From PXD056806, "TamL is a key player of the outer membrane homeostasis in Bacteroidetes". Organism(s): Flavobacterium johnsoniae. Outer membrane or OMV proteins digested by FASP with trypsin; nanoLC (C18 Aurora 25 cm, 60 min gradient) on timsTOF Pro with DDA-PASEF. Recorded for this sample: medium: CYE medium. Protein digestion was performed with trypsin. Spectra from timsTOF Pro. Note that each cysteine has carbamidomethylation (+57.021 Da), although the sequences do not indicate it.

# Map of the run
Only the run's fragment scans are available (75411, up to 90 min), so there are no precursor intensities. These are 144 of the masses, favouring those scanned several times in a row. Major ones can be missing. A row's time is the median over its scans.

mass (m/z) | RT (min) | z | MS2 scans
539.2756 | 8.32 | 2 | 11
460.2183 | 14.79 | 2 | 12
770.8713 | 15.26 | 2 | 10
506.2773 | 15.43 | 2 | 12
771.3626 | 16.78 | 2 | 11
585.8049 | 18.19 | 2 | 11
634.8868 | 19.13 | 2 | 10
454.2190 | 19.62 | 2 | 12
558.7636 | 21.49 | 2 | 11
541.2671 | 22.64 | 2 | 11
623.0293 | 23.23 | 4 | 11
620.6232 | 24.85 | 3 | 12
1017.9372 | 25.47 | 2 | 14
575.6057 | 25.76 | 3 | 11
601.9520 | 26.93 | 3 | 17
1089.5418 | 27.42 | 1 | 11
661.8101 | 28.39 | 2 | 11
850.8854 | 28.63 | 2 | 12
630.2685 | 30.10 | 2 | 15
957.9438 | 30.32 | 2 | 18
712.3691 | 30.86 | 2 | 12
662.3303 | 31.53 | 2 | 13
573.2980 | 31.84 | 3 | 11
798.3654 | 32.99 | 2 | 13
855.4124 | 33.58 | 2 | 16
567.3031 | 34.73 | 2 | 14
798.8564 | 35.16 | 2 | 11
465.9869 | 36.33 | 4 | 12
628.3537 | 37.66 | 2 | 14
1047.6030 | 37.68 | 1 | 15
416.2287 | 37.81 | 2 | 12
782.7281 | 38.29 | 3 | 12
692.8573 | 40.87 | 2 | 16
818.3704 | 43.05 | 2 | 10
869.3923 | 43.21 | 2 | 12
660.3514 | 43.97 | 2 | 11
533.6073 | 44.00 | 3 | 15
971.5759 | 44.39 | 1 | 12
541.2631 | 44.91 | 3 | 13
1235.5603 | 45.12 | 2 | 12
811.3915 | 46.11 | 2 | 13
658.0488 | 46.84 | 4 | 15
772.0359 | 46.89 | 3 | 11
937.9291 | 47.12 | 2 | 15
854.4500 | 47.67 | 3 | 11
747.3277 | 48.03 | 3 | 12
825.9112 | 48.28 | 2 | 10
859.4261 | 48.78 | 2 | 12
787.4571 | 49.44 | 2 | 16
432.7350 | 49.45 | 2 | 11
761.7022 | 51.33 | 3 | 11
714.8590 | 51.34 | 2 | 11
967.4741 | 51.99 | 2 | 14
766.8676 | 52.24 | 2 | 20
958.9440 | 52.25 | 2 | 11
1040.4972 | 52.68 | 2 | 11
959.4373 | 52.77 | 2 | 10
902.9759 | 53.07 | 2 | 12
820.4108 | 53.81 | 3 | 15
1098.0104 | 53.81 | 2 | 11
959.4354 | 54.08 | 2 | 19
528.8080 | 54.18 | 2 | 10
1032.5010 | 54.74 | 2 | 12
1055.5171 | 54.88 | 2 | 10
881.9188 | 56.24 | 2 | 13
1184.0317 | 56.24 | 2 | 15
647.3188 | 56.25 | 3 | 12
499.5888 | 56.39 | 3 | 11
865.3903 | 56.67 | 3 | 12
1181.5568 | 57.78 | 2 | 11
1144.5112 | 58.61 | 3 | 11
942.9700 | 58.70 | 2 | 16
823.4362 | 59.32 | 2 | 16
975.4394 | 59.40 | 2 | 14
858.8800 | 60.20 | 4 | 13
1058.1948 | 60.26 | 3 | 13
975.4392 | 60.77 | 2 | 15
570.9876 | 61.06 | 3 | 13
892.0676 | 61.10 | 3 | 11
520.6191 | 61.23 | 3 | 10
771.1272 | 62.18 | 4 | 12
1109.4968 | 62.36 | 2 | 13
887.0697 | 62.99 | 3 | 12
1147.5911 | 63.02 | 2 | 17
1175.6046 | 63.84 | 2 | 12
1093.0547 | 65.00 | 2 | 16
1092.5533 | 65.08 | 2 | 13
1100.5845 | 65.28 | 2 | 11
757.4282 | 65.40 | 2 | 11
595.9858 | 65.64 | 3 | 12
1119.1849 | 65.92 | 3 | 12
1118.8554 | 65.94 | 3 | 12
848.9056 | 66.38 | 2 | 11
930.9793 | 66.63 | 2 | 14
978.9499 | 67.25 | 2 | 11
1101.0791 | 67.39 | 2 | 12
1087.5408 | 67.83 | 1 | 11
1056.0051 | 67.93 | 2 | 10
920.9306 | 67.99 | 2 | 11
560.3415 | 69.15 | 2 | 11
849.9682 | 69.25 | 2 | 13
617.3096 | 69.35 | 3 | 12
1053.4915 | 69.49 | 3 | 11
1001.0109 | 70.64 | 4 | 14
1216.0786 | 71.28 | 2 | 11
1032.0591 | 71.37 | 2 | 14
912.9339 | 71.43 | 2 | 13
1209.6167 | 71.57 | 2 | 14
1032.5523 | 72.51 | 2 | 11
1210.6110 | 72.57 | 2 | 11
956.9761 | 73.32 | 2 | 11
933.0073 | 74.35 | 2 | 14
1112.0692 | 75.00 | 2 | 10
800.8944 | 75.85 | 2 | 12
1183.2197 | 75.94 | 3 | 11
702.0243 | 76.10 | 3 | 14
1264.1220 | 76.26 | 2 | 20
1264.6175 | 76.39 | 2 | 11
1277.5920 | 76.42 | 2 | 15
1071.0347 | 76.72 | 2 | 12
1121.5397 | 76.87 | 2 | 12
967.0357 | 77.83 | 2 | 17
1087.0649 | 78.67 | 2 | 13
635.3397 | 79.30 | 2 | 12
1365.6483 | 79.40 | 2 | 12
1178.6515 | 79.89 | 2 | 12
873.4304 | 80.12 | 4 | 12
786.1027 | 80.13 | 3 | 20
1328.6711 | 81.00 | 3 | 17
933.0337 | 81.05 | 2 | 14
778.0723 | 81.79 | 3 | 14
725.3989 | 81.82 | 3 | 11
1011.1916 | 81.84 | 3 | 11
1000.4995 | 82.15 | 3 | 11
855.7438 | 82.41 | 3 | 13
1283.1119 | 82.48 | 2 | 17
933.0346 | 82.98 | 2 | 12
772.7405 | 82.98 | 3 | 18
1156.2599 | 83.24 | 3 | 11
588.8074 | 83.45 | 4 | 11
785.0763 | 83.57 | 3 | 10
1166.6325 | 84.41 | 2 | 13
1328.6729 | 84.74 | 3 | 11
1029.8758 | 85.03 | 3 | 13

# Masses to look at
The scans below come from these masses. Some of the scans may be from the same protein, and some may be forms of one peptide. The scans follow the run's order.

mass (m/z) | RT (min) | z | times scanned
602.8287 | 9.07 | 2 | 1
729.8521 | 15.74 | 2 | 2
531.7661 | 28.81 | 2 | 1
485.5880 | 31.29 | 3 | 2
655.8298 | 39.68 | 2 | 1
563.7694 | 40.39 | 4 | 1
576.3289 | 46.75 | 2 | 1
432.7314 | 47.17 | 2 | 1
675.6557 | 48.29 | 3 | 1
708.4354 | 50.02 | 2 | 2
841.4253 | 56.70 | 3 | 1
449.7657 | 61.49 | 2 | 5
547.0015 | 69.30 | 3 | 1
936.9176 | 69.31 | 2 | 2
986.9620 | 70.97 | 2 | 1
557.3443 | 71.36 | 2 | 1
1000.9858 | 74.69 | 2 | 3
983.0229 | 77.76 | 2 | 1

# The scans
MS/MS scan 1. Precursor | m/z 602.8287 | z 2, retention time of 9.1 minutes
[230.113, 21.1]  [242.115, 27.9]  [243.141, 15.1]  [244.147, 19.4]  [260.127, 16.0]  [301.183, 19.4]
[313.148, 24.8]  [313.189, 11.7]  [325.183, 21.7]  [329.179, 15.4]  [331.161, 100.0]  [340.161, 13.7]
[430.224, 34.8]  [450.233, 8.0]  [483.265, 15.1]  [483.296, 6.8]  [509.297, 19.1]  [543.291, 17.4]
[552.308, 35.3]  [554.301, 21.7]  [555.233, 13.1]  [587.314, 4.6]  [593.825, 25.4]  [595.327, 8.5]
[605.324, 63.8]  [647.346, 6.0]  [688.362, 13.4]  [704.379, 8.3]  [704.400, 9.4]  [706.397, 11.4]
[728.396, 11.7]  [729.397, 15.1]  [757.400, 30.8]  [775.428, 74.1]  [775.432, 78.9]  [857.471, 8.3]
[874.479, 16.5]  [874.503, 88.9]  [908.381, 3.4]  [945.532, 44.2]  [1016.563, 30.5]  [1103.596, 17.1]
Best hit: TSAAVAVTDNKK
Confidence: 99%
Protein: Aminotransferase (Fjoh_3433, A5FEC5)
Marked peaks:
* 331.161 = b4
* 874.503 = y8
* 775.432 = y7
* 605.324 = y5
* 945.532 = y9
* 552.308 = y11(2+)
* 430.224 = b5
* 1016.563 = y10
* 242.115 = b3-H2O
* 593.825 = p-H2O(2+)
* 313.148 = b4-H2O
* 230.113 = SAA internal
* 543.291 = y11-H2O(2+)
* 1103.596 = y11
* 260.127 = b3
* 329.179 = SAAV internal
* 483.265 = b6-H2O
* 313.189 = AAVA internal
* 704.400 = y6
* 857.471 = y8-NH3
* 587.314 = y5-H2O

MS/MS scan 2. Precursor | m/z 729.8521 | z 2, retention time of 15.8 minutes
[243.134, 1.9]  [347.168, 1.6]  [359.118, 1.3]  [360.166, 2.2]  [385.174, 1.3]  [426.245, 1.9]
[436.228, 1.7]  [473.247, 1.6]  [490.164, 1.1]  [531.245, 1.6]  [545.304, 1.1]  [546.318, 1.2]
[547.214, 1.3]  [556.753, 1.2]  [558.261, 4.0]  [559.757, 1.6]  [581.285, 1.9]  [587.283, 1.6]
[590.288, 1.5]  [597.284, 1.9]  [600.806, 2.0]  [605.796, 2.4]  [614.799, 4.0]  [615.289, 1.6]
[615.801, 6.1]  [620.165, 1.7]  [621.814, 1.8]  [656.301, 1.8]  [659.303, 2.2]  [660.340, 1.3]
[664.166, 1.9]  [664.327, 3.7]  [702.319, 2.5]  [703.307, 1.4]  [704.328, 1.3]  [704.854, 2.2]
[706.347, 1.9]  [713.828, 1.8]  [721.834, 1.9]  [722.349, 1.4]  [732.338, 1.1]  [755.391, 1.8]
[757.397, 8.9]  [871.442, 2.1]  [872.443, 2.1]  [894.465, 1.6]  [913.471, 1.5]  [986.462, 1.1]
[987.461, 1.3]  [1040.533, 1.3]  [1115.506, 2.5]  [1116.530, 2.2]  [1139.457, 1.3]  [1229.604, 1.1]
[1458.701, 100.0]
Best hit: MVIEDNPDNQKR
Confidence: 99%
Protein: UvrABC system protein A (SAMN05444388_11426, A0A1M5UK94)
Marked peaks:
* 1458.701 = p
* 757.397 = y6
* 614.799 = y10(2+)
* 558.261 = y9(2+)
* 664.327 = y11(2+)
* 702.319 = b6
* 1115.506 = y9
* 605.796 = y10-H2O(2+)
* 872.443 = y7 M+1
* 871.442 = y7
* 436.228 = y7(2+)
* 473.247 = b4
* 1139.457 = b10-NH3
* 987.461 = y8 M+1
* 660.340 = y5
* 986.462 = y8

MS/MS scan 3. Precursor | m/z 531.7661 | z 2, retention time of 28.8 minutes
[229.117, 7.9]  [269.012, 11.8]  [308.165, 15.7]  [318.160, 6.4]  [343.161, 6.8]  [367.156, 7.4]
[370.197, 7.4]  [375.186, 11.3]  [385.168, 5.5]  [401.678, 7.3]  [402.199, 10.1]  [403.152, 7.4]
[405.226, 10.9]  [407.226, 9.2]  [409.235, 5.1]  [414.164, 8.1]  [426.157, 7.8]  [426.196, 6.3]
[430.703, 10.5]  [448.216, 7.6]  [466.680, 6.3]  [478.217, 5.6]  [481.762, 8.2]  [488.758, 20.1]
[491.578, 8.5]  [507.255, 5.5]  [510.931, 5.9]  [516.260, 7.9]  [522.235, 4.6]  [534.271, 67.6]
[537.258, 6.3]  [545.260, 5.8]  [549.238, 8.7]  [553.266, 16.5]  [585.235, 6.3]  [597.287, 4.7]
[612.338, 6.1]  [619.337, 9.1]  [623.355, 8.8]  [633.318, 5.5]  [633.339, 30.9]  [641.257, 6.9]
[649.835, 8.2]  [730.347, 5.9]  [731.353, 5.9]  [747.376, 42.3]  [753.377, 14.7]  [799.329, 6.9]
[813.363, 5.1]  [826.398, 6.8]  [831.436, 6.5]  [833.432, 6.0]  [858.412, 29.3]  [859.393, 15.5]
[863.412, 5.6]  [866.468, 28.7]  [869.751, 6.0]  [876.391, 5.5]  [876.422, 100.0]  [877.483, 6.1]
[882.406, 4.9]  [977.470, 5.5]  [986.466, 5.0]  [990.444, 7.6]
Best hit: SVENVEVMR
Confidence: 99%
Protein: Beta-1,3-glucanase-like protein (Fjoh_0200, A5FNI7)
Marked peaks:
* 876.422 = y7
* 534.271 = y4
* 747.376 = y6
* 633.339 = y5
* 858.412 = y7-H2O
* 308.165 = y5-H2O(2+)
* 859.393 = y7-NH3
* 405.226 = y3
* 229.117 = VE internal
* 516.260 = y4-H2O
* 343.161 = VEN internal
* 730.347 = y6-NH3

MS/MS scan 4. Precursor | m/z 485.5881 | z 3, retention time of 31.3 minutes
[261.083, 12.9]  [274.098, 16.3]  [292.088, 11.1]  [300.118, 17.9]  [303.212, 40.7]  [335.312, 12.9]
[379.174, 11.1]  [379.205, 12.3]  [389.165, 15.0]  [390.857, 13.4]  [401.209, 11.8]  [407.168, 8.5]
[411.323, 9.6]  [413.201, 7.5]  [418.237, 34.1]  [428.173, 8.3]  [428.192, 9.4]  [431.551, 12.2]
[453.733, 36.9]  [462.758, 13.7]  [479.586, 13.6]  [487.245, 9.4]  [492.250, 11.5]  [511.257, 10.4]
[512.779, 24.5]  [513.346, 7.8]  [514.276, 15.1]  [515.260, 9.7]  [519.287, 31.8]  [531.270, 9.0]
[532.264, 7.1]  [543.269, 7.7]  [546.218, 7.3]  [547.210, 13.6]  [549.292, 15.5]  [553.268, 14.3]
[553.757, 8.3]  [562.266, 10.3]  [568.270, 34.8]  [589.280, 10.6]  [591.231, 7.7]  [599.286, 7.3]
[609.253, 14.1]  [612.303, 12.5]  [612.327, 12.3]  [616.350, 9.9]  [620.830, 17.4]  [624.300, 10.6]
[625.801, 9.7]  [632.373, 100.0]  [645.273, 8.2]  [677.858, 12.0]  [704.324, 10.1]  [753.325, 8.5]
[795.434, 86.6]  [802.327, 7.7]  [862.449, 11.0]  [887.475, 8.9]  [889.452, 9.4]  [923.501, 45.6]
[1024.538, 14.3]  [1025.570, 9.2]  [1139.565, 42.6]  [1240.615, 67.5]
Best hit: TLTDTQYLTDKR
Confidence: 99%
Protein: Cytochrome c peroxidase (SAMN05444388_102589, A0A1M6WM85)
Marked peaks:
* 632.373 = y5
* 795.434 = y6
* 1240.615 = y10
* 923.501 = y7
* 1139.565 = y9
* 303.212 = y2
* 453.733 = y7-NH3(2+)
* 418.237 = y3
* 519.287 = y4
* 512.779 = y8(2+)
* 1024.538 = y8
* 479.586 = p-H2O(3+)
* 612.303 = y10-NH3(2+)
* 401.209 = y3-NH3
* 413.201 = b4-H2O
* 532.264 = b5

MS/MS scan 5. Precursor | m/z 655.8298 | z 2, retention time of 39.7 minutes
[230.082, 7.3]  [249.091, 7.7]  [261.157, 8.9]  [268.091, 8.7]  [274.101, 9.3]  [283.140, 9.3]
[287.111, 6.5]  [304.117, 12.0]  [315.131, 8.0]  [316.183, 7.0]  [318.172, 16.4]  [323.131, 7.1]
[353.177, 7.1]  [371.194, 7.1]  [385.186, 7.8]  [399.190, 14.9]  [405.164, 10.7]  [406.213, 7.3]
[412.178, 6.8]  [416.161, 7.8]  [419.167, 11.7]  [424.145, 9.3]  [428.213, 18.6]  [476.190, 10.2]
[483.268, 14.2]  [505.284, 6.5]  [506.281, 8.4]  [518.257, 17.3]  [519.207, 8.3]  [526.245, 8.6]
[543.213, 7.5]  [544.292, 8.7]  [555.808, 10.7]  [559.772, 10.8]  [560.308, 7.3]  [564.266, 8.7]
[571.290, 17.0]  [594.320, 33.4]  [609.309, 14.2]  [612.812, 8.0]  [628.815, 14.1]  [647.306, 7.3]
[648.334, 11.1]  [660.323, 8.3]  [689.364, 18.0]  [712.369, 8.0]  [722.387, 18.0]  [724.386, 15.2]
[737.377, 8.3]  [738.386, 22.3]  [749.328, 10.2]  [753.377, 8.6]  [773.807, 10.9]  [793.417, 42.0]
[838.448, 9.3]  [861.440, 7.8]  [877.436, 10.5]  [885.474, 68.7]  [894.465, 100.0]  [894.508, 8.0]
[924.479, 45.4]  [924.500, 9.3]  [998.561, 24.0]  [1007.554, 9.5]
Best hit: SDTITAQYLNGK
Confidence: 99%
Protein: UvrABC system protein A (SAMN05444388_11426, A0A1M5UK94)
Marked peaks:
* 894.465 = y8
* 793.417 = y7
* 594.320 = y5
* 722.387 = y6
* 318.172 = y3
* 399.190 = b4-H2O
* 304.117 = b3
* 877.436 = y8-NH3
* 1007.554 = y9
* 353.177 = y6-NH3(2+)
* 316.183 = TIT internal

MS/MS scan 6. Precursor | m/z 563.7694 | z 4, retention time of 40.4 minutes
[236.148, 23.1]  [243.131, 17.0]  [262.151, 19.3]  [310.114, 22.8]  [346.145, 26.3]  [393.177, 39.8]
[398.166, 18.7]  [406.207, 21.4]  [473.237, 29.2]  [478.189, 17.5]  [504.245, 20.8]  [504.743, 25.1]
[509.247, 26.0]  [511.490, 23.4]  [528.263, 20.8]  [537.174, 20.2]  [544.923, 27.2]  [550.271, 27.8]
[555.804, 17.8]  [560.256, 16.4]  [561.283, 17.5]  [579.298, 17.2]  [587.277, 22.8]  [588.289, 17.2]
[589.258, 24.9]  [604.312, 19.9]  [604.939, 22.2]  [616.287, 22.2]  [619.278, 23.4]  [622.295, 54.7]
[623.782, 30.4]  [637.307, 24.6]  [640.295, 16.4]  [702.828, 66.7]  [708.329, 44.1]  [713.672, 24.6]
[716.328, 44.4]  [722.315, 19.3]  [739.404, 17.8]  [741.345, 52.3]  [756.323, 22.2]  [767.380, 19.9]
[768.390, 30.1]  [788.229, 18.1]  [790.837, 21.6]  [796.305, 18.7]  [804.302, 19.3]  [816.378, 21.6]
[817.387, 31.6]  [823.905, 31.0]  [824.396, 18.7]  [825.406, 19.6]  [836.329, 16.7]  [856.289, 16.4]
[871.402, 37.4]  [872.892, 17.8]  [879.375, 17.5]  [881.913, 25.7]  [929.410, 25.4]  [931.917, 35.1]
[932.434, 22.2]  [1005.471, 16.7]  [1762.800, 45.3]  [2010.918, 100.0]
Best hit: LEFTDNKPNADKYENYYK
Confidence: 99%
Protein: Beta-1,3-glucanase-like protein (Fjoh_0200, A5FNI7)
Marked peaks:
* 702.828 = y11(2+)
* 1762.800 = b15-NH3
* 716.328 = y5
* 931.917 = y15(2+)
* 823.905 = y13(2+)
* 473.237 = y3
* 881.913 = b15-NH3(2+)
* 504.743 = y7(2+) M+1
* 713.672 = y17(3+)
* 587.277 = y4
* 504.245 = y7(2+)
* 398.166 = PNAD internal
* 824.396 = b14-H2O(2+)
* 872.892 = y14-NH3(2+)
* 879.375 = y6
* 243.131 = b2
* 1005.471 = y16(2+)

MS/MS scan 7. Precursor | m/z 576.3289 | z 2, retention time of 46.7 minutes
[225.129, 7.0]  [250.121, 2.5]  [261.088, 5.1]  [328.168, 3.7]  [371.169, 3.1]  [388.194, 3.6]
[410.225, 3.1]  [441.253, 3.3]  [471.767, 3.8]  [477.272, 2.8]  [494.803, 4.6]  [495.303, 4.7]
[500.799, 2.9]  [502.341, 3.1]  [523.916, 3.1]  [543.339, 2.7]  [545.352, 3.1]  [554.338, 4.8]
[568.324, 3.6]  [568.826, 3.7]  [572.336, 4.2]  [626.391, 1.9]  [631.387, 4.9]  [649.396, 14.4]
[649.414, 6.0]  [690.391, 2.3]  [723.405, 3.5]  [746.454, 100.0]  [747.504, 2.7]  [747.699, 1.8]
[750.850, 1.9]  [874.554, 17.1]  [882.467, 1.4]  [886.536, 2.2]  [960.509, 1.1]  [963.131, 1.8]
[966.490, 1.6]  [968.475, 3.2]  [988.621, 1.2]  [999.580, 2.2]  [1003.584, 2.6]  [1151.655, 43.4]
Best hit: YNKPFTLLR
Confidence: 99%
Protein: Peptidase subfamily M23B-like protein (Fjoh_0732, A5FM09)
Marked peaks:
* 746.454 = y6
* 1151.655 = p
* 874.554 = y7
* 649.396 = y5
* 261.088 = b2-NH3
* 631.387 = y5-H2O
* 495.303 = y8(2+) M+1
* 494.803 = y8(2+)
* 388.194 = b3-H2O
* 502.341 = y4
* 250.121 = a2
* 960.509 = b8-NH3

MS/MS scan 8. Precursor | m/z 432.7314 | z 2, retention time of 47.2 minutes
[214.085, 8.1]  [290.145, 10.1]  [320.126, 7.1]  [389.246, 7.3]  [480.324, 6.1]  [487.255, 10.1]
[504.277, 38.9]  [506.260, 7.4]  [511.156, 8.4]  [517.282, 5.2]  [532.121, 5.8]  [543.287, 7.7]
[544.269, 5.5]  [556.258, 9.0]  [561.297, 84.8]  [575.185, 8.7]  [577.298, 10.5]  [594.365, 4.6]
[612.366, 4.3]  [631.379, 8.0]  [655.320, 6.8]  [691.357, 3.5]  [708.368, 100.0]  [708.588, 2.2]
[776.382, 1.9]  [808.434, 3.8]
Best hit: GVFGDLTR
Confidence: 99%
Protein: Phenylalanine--tRNA ligase alpha subunit (pheS, A5FLW1)
Marked peaks:
* 708.368 = y6
* 561.297 = y5
* 504.277 = y4
* 487.255 = y4-NH3
* 543.287 = y5-H2O
* 389.246 = y3
* 320.126 = FGD internal
* 544.269 = y5-NH3

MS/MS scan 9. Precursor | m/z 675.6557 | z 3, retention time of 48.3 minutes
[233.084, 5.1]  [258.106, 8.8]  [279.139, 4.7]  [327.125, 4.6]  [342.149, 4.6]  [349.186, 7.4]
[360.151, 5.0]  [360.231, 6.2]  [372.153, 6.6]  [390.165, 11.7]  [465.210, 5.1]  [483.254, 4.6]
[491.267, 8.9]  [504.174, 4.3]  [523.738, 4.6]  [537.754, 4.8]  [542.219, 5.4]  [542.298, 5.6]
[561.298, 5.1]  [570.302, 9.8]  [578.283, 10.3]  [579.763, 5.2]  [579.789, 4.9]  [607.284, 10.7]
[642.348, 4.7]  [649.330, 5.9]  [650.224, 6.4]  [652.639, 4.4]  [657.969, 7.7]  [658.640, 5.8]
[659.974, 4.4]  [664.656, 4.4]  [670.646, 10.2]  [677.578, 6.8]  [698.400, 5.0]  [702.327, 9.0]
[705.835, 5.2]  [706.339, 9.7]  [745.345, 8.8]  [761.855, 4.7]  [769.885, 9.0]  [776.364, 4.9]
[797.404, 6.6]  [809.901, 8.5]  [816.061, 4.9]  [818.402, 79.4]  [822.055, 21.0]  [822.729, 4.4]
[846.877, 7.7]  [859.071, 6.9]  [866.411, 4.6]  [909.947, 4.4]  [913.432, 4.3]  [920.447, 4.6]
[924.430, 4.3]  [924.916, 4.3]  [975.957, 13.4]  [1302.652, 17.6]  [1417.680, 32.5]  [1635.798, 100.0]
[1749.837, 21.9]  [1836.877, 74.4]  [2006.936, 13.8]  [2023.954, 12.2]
Best hit: STSNPQDMHESILHVMAK
Confidence: 85%
Close rivals: other 15%
Protein: tRNA-2-methylthio-N(6)-dimethylallyladenosine synthase (miaB, A5FIU2)
Marked peaks:
* 1635.798 = y14
* 818.402 = y14(2+)
* 1836.877 = y16
* 1749.837 = y15
* 390.165 = b4
* 769.885 = y13(2+)
* 258.106 = b3-H2O
* 809.901 = y14-NH3(2+)
* 349.186 = y3
* 372.153 = b4-H2O
* 705.835 = y12(2+)
* 698.400 = y6
* 866.411 = y15-H2O(2+)
* 909.947 = y16-H2O(2+)

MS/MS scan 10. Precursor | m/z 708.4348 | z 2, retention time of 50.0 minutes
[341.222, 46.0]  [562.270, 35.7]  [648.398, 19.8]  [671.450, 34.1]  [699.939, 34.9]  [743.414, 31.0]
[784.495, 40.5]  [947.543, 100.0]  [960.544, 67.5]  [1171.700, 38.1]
Best hit: IINKYNTIPLVK
Confidence: 90%
Protein: DUF4197 domain-containing protein (SAMN05444388_10568, A0A1M5NN67)
Marked peaks:
* 947.543 = y8
* 960.544 = b8
* 341.222 = b3
* 784.495 = y7
* 1171.700 = y10-H2O

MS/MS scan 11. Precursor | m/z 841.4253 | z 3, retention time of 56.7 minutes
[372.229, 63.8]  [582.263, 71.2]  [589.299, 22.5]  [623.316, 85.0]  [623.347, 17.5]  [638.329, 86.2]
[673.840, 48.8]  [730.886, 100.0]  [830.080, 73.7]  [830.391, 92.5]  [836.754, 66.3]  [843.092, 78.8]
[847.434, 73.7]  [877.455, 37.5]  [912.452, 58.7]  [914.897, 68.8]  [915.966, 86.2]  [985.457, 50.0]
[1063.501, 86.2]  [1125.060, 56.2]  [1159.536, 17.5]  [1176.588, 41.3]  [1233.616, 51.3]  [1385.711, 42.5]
Best hit: KEINSQFESIGLGGANGEWTTKR
Confidence: 90%
Protein: Beta-1,3-glucanase-like protein (Fjoh_0200, A5FNI7)
Marked peaks:
* 730.886 = b14(2+)
* 830.391 = b7-NH3
* 1063.501 = b9
* 847.434 = b7
* 1233.616 = b11
* 673.840 = b12(2+)
* 1385.711 = b13-H2O
* 1176.588 = b10
* 877.455 = y7
* 1159.536 = y11-NH3

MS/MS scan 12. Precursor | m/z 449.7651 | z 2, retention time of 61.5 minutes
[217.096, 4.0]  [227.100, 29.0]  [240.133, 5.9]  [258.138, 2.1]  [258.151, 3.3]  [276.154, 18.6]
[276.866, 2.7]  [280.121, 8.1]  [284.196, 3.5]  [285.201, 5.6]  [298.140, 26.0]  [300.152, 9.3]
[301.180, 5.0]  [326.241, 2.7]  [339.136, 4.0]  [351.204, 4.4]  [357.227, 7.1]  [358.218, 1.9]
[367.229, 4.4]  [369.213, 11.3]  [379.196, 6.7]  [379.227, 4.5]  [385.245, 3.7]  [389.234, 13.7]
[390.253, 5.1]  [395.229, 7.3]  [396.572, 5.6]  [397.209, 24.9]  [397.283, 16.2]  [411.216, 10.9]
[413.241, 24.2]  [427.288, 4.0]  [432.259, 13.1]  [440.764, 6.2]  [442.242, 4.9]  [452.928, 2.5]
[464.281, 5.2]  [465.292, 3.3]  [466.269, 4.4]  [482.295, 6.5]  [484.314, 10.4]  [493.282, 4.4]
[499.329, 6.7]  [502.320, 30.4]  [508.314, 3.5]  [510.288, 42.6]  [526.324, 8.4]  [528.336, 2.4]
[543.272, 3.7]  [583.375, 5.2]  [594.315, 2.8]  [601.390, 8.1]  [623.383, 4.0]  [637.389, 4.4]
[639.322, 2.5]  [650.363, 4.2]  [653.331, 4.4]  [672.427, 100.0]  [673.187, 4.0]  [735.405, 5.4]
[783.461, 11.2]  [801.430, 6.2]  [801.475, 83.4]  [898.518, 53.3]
Best hit: IPGEIIEK
Confidence: 55%
Close rivals: PIGEIIEK 25%; other 20%
Two adjacent residues could be the other way round.
Protein: Methionyl-tRNA formyltransferase (SAMN05444388_11225, A0A1M5TTI9), if the peptide is right
Marked peaks (best match):
* 898.518 = p
* 510.288 = b5
* 502.320 = y4
* 397.209 = b4
* 276.154 = y2
* 389.234 = y3
* 369.213 = a4
* 484.314 = y4-H2O
* 300.152 = GEI internal
* 379.196 = b4-H2O
* 482.295 = a5
* 440.764 = p-H2O(2+)
* 623.383 = b6
* 258.138 = y2-H2O

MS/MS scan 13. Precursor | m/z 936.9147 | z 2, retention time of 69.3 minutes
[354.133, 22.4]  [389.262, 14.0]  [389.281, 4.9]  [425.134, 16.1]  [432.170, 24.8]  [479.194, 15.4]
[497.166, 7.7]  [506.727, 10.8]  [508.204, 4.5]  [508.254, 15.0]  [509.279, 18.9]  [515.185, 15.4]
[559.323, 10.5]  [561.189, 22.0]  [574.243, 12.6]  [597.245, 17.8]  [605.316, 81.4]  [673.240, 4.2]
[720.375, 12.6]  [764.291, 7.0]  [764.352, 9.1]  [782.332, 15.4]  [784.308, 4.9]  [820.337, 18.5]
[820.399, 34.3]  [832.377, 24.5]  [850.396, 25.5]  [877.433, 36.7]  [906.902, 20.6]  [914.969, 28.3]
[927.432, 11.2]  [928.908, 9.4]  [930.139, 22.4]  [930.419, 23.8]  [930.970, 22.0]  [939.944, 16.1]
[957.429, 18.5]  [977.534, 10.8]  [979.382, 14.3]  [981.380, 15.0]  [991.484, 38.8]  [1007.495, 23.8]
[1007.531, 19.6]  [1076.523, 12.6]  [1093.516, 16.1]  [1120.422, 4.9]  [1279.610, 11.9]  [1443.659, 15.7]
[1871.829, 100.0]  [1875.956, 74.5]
Best hit: SSQEYWTNGTNPWFR
Confidence: 90%
Protein: Restriction modification system DNA specificity domain protein (Fjoh_4394, A5FBL2)
Marked peaks:
* 605.316 = y4
* 991.484 = y8
* 877.433 = y7
* 820.399 = y6
* 432.170 = b4
* 979.382 = b8-NH3
* 764.291 = b6-NH3
* 508.204 = SQEY internal

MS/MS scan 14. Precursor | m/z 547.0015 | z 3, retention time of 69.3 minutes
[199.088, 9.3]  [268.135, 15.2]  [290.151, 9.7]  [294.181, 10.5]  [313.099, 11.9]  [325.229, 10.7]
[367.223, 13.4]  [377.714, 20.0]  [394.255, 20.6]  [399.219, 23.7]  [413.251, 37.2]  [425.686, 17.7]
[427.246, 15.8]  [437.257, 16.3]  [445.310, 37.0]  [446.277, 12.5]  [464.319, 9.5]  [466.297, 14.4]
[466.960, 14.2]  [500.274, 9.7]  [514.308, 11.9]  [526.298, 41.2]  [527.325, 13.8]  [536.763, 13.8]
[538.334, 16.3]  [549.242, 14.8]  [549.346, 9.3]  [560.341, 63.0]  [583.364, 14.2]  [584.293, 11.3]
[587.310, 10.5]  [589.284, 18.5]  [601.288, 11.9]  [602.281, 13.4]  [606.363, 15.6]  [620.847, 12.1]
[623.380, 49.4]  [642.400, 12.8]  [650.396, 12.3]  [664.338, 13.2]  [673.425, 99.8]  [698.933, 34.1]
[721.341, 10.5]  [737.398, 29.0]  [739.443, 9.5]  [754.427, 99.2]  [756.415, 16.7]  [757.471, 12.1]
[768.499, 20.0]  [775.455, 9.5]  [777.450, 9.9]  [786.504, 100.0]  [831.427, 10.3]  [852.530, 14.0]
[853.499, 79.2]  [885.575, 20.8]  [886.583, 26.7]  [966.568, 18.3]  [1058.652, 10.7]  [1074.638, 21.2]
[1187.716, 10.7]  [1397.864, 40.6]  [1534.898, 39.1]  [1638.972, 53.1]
Best hit: NKPILGMVIIN[+0.9840]GLKK
Confidence: 98%
Protein: DUF2147 domain-containing protein (BKM63_14835, A0A1J7CQ59)
Marked peaks:
* 786.504 = y7
* 673.425 = y6
* 754.427 = b7
* 853.499 = b8
* 560.341 = y5
* 623.380 = b6
* 445.310 = y4
* 698.933 = y13(2+)
* 737.398 = b7-NH3
* 399.219 = IIN[+0.9840]G internal
* 885.575 = y8
* 377.714 = b7(2+)
* 966.568 = b9
* 427.246 = b8(2+)
* 606.363 = b6-NH3
* 650.396 = y12(2+)
* 549.346 = b5-NH3

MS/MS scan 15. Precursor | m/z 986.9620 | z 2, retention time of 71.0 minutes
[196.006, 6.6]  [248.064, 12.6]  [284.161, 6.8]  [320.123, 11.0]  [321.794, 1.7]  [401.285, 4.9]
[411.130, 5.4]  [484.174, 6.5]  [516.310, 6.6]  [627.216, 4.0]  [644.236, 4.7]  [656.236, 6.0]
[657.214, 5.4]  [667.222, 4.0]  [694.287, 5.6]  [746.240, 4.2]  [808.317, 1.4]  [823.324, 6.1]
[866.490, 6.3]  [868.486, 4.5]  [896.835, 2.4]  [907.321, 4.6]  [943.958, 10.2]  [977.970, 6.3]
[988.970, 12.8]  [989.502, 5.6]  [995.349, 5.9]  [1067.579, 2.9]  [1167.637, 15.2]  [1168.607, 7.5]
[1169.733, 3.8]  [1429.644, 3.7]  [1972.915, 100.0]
Best hit: SCYMTYTSLNVHDILR
Confidence: 90%
Protein: tRNA uridine 5-carboxymethylaminomethyl modification enzyme MnmG (mnmG, A5FL86)
Marked peaks:
* 1972.915 = p
* 1167.637 = y10
* 248.064 = b2
* 516.310 = y4
* 411.130 = b3
* 401.285 = y3
* 907.321 = b7

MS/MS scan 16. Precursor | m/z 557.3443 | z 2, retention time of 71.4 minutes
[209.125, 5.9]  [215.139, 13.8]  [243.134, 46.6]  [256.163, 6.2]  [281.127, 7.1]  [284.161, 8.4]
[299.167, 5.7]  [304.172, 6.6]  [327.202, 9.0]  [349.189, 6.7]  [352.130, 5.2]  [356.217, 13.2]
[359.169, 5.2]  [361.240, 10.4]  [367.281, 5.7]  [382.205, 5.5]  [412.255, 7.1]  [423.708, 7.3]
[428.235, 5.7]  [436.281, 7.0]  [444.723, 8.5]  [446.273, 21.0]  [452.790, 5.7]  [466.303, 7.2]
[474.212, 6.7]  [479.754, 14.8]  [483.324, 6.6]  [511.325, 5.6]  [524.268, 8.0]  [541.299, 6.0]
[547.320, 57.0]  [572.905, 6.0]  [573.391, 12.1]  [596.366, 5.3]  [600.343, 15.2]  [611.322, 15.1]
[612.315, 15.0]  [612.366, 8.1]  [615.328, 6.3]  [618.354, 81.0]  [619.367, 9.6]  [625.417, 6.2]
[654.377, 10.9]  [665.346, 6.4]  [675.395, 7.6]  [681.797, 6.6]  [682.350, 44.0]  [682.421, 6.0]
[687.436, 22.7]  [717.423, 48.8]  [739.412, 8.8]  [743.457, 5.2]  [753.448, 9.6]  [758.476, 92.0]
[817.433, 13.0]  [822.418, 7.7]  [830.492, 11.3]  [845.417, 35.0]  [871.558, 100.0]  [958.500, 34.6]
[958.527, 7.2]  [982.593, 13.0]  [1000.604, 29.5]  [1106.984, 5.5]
Best hit: LEIANIVLTK
Confidence: 99%
Protein: DUF4468 domain-containing protein (SAMN05444388_101838, A0A1M5HF90)
Marked peaks:
* 871.558 = y8
* 758.476 = y7
* 243.134 = b2
* 1000.604 = y9
* 687.436 = y6
* 215.139 = a2
* 356.217 = b3
* 982.593 = y9-H2O
* 573.391 = y5
* 654.377 = b6
* 361.240 = y3
* 753.448 = b7
* 327.202 = NIV internal
* 524.268 = b5-NH3
* 412.255 = IANI internal
* 436.281 = y8(2+)
* 541.299 = b5

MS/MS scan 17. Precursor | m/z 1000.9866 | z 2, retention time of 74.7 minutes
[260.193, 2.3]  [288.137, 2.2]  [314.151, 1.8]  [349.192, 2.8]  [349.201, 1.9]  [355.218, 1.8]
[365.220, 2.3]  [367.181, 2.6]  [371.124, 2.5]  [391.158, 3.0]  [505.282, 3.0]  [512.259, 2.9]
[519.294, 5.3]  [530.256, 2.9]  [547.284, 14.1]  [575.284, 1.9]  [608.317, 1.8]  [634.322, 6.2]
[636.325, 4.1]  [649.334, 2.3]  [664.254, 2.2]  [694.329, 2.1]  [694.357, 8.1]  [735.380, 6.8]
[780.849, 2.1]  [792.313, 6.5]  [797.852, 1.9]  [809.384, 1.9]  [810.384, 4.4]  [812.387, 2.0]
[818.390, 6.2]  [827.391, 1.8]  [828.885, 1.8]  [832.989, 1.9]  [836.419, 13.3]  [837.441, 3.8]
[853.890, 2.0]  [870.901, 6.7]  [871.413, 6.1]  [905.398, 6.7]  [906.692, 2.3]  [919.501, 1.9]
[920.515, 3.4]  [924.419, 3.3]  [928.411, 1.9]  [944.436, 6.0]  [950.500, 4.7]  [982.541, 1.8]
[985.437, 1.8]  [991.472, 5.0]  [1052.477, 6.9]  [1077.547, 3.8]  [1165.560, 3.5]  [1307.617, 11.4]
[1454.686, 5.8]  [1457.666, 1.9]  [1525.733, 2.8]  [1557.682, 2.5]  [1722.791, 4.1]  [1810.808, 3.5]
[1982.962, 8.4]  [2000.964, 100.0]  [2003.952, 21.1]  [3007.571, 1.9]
Best hit: LFSQAFDDGAITTENMLK
Confidence: 99%
Protein: Cytochrome c peroxidase (SAMN05444388_102589, A0A1M6WM85)
Marked peaks:
* 2000.964 = p
* 547.284 = b5
* 836.419 = y7
* 1307.617 = y12
* 694.357 = b6
* 1052.477 = b10
* 735.380 = y6
* 870.901 = y16(2+)
* 818.390 = y15-H2O(2+)
* 634.322 = y5
* 944.436 = y17(2+)
* 1454.686 = y13
* 519.294 = a5
* 1722.791 = y16-H2O
* 1077.547 = y10
* 1165.560 = b11
* 924.419 = b8
* 505.282 = y4
* 530.256 = b5-NH3
* 1525.733 = y14
* 260.193 = y2
* 809.384 = b7
* 827.391 = y15(2+)

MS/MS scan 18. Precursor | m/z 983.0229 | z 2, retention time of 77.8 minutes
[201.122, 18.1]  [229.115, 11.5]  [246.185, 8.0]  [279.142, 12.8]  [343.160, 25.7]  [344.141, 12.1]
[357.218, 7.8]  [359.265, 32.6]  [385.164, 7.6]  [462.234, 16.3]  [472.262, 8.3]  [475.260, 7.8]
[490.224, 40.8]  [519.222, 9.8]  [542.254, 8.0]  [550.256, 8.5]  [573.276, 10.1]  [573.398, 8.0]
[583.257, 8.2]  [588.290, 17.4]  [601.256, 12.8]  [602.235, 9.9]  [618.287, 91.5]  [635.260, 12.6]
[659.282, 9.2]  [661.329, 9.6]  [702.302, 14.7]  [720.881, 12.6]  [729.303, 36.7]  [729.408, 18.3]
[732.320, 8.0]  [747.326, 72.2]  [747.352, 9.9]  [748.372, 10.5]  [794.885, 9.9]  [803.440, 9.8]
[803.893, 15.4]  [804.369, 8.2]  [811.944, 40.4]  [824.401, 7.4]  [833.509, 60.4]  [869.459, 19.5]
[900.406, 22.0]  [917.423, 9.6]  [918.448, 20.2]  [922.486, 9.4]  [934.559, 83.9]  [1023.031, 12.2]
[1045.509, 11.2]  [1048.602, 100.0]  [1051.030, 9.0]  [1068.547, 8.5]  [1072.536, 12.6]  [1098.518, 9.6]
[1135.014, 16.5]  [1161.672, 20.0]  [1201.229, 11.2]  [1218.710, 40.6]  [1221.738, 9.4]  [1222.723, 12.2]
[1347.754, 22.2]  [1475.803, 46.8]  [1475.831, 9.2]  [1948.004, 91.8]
Best hit: DLNFQEGLNTPYTLIVK
Confidence: 99%
Protein: DUF4468 domain-containing protein (SAMN05444388_101838, A0A1M5HF90)
Marked peaks:
* 1048.602 = y9
* 618.287 = b5
* 934.559 = y8
* 747.326 = b6
* 833.509 = y7
* 1475.803 = y13
* 490.224 = b4
* 1218.710 = y11
* 811.944 = y14(2+)
* 359.265 = y3
* 343.160 = b3
* 1347.754 = y12
* 900.406 = b8-NH3
* 1161.672 = y10
* 729.408 = y13-H2O(2+)
* 201.122 = a2
* 462.234 = a4
* 601.256 = b5-NH3
* 229.115 = b2
* 519.222 = NFQE internal
* 803.440 = y14-NH3(2+)
* 917.423 = b8
* 246.185 = y2
* 573.398 = y5

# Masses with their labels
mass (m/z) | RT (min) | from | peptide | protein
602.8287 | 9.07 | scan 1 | TSAAVAVTDNKK | Aminotransferase (A5FEC5)
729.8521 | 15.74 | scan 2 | MVIEDNPDNQKR | UvrABC system protein A (A0A1M5UK94)
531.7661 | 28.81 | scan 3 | SVENVEVMR | Beta-1,3-glucanase-like protein (A5FNI7)
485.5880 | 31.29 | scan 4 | TLTDTQYLTDKR | Cytochrome c peroxidase (A0A1M6WM85)
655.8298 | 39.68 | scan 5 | SDTITAQYLNGK | UvrABC system protein A (A0A1M5UK94)
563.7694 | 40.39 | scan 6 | LEFTDNKPNADKYENYYK | Beta-1,3-glucanase-like protein (A5FNI7)
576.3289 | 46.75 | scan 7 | YNKPFTLLR | Peptidase subfamily M23B-like protein (A5FM09)
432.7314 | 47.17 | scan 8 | GVFGDLTR | pheS
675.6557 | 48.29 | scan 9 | STSNPQDMHESILHVMAK | miaB
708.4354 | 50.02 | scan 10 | IINKYNTIPLVK | DUF4197 domain-containing protein (A0A1M5NN67)
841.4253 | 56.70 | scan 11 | KEINSQFESIGLGGANGEWTTKR | Beta-1,3-glucanase-like protein (A5FNI7)
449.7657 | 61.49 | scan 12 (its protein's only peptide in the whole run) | IPGEIIEK (uncertain) | Methionyl-tRNA formyltransferase (A0A1M5TTI9), if the peptide is right (rests on one peptide)
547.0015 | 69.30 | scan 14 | NKPILGMVIIN[+0.9840]GLKK | DUF2147 domain-containing protein (A0A1J7CQ59)
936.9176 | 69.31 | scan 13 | SSQEYWTNGTNPWFR | Restriction modification system DNA specificity domain protein (A5FBL2)
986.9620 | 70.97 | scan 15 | SCYMTYTSLNVHDILR | mnmG
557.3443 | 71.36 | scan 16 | LEIANIVLTK | DUF4468 domain-containing protein (A0A1M5HF90)
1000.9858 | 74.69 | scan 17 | LFSQAFDDGAITTENMLK | Cytochrome c peroxidase (A0A1M6WM85)
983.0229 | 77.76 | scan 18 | DLNFQEGLNTPYTLIVK | DUF4468 domain-containing protein (A0A1M5HF90)

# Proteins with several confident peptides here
- Scans 2 and 5: 2 peptides of UvrABC system protein A (SAMN05444388_11426, A0A1M5UK94). These scans cover residues 211-222 and 588-599 of its 943 residues.
- Scans 3, 6 and 11: 3 peptides of Beta-1,3-glucanase-like protein (Fjoh_0200, A5FNI7). These scans cover residues 88-105, 141-163 and 235-243 of its 726 residues.
- Scans 4 and 17: 2 peptides of Cytochrome c peroxidase (SAMN05444388_102589, A0A1M6WM85). These scans cover residues 161-178 and 332-343 of its 347 residues.
- Scans 16 and 18: 2 peptides of DUF4468 domain-containing protein (SAMN05444388_101838, A0A1M5HF90). These scans cover residues 93-102 and 106-122 of its 201 residues.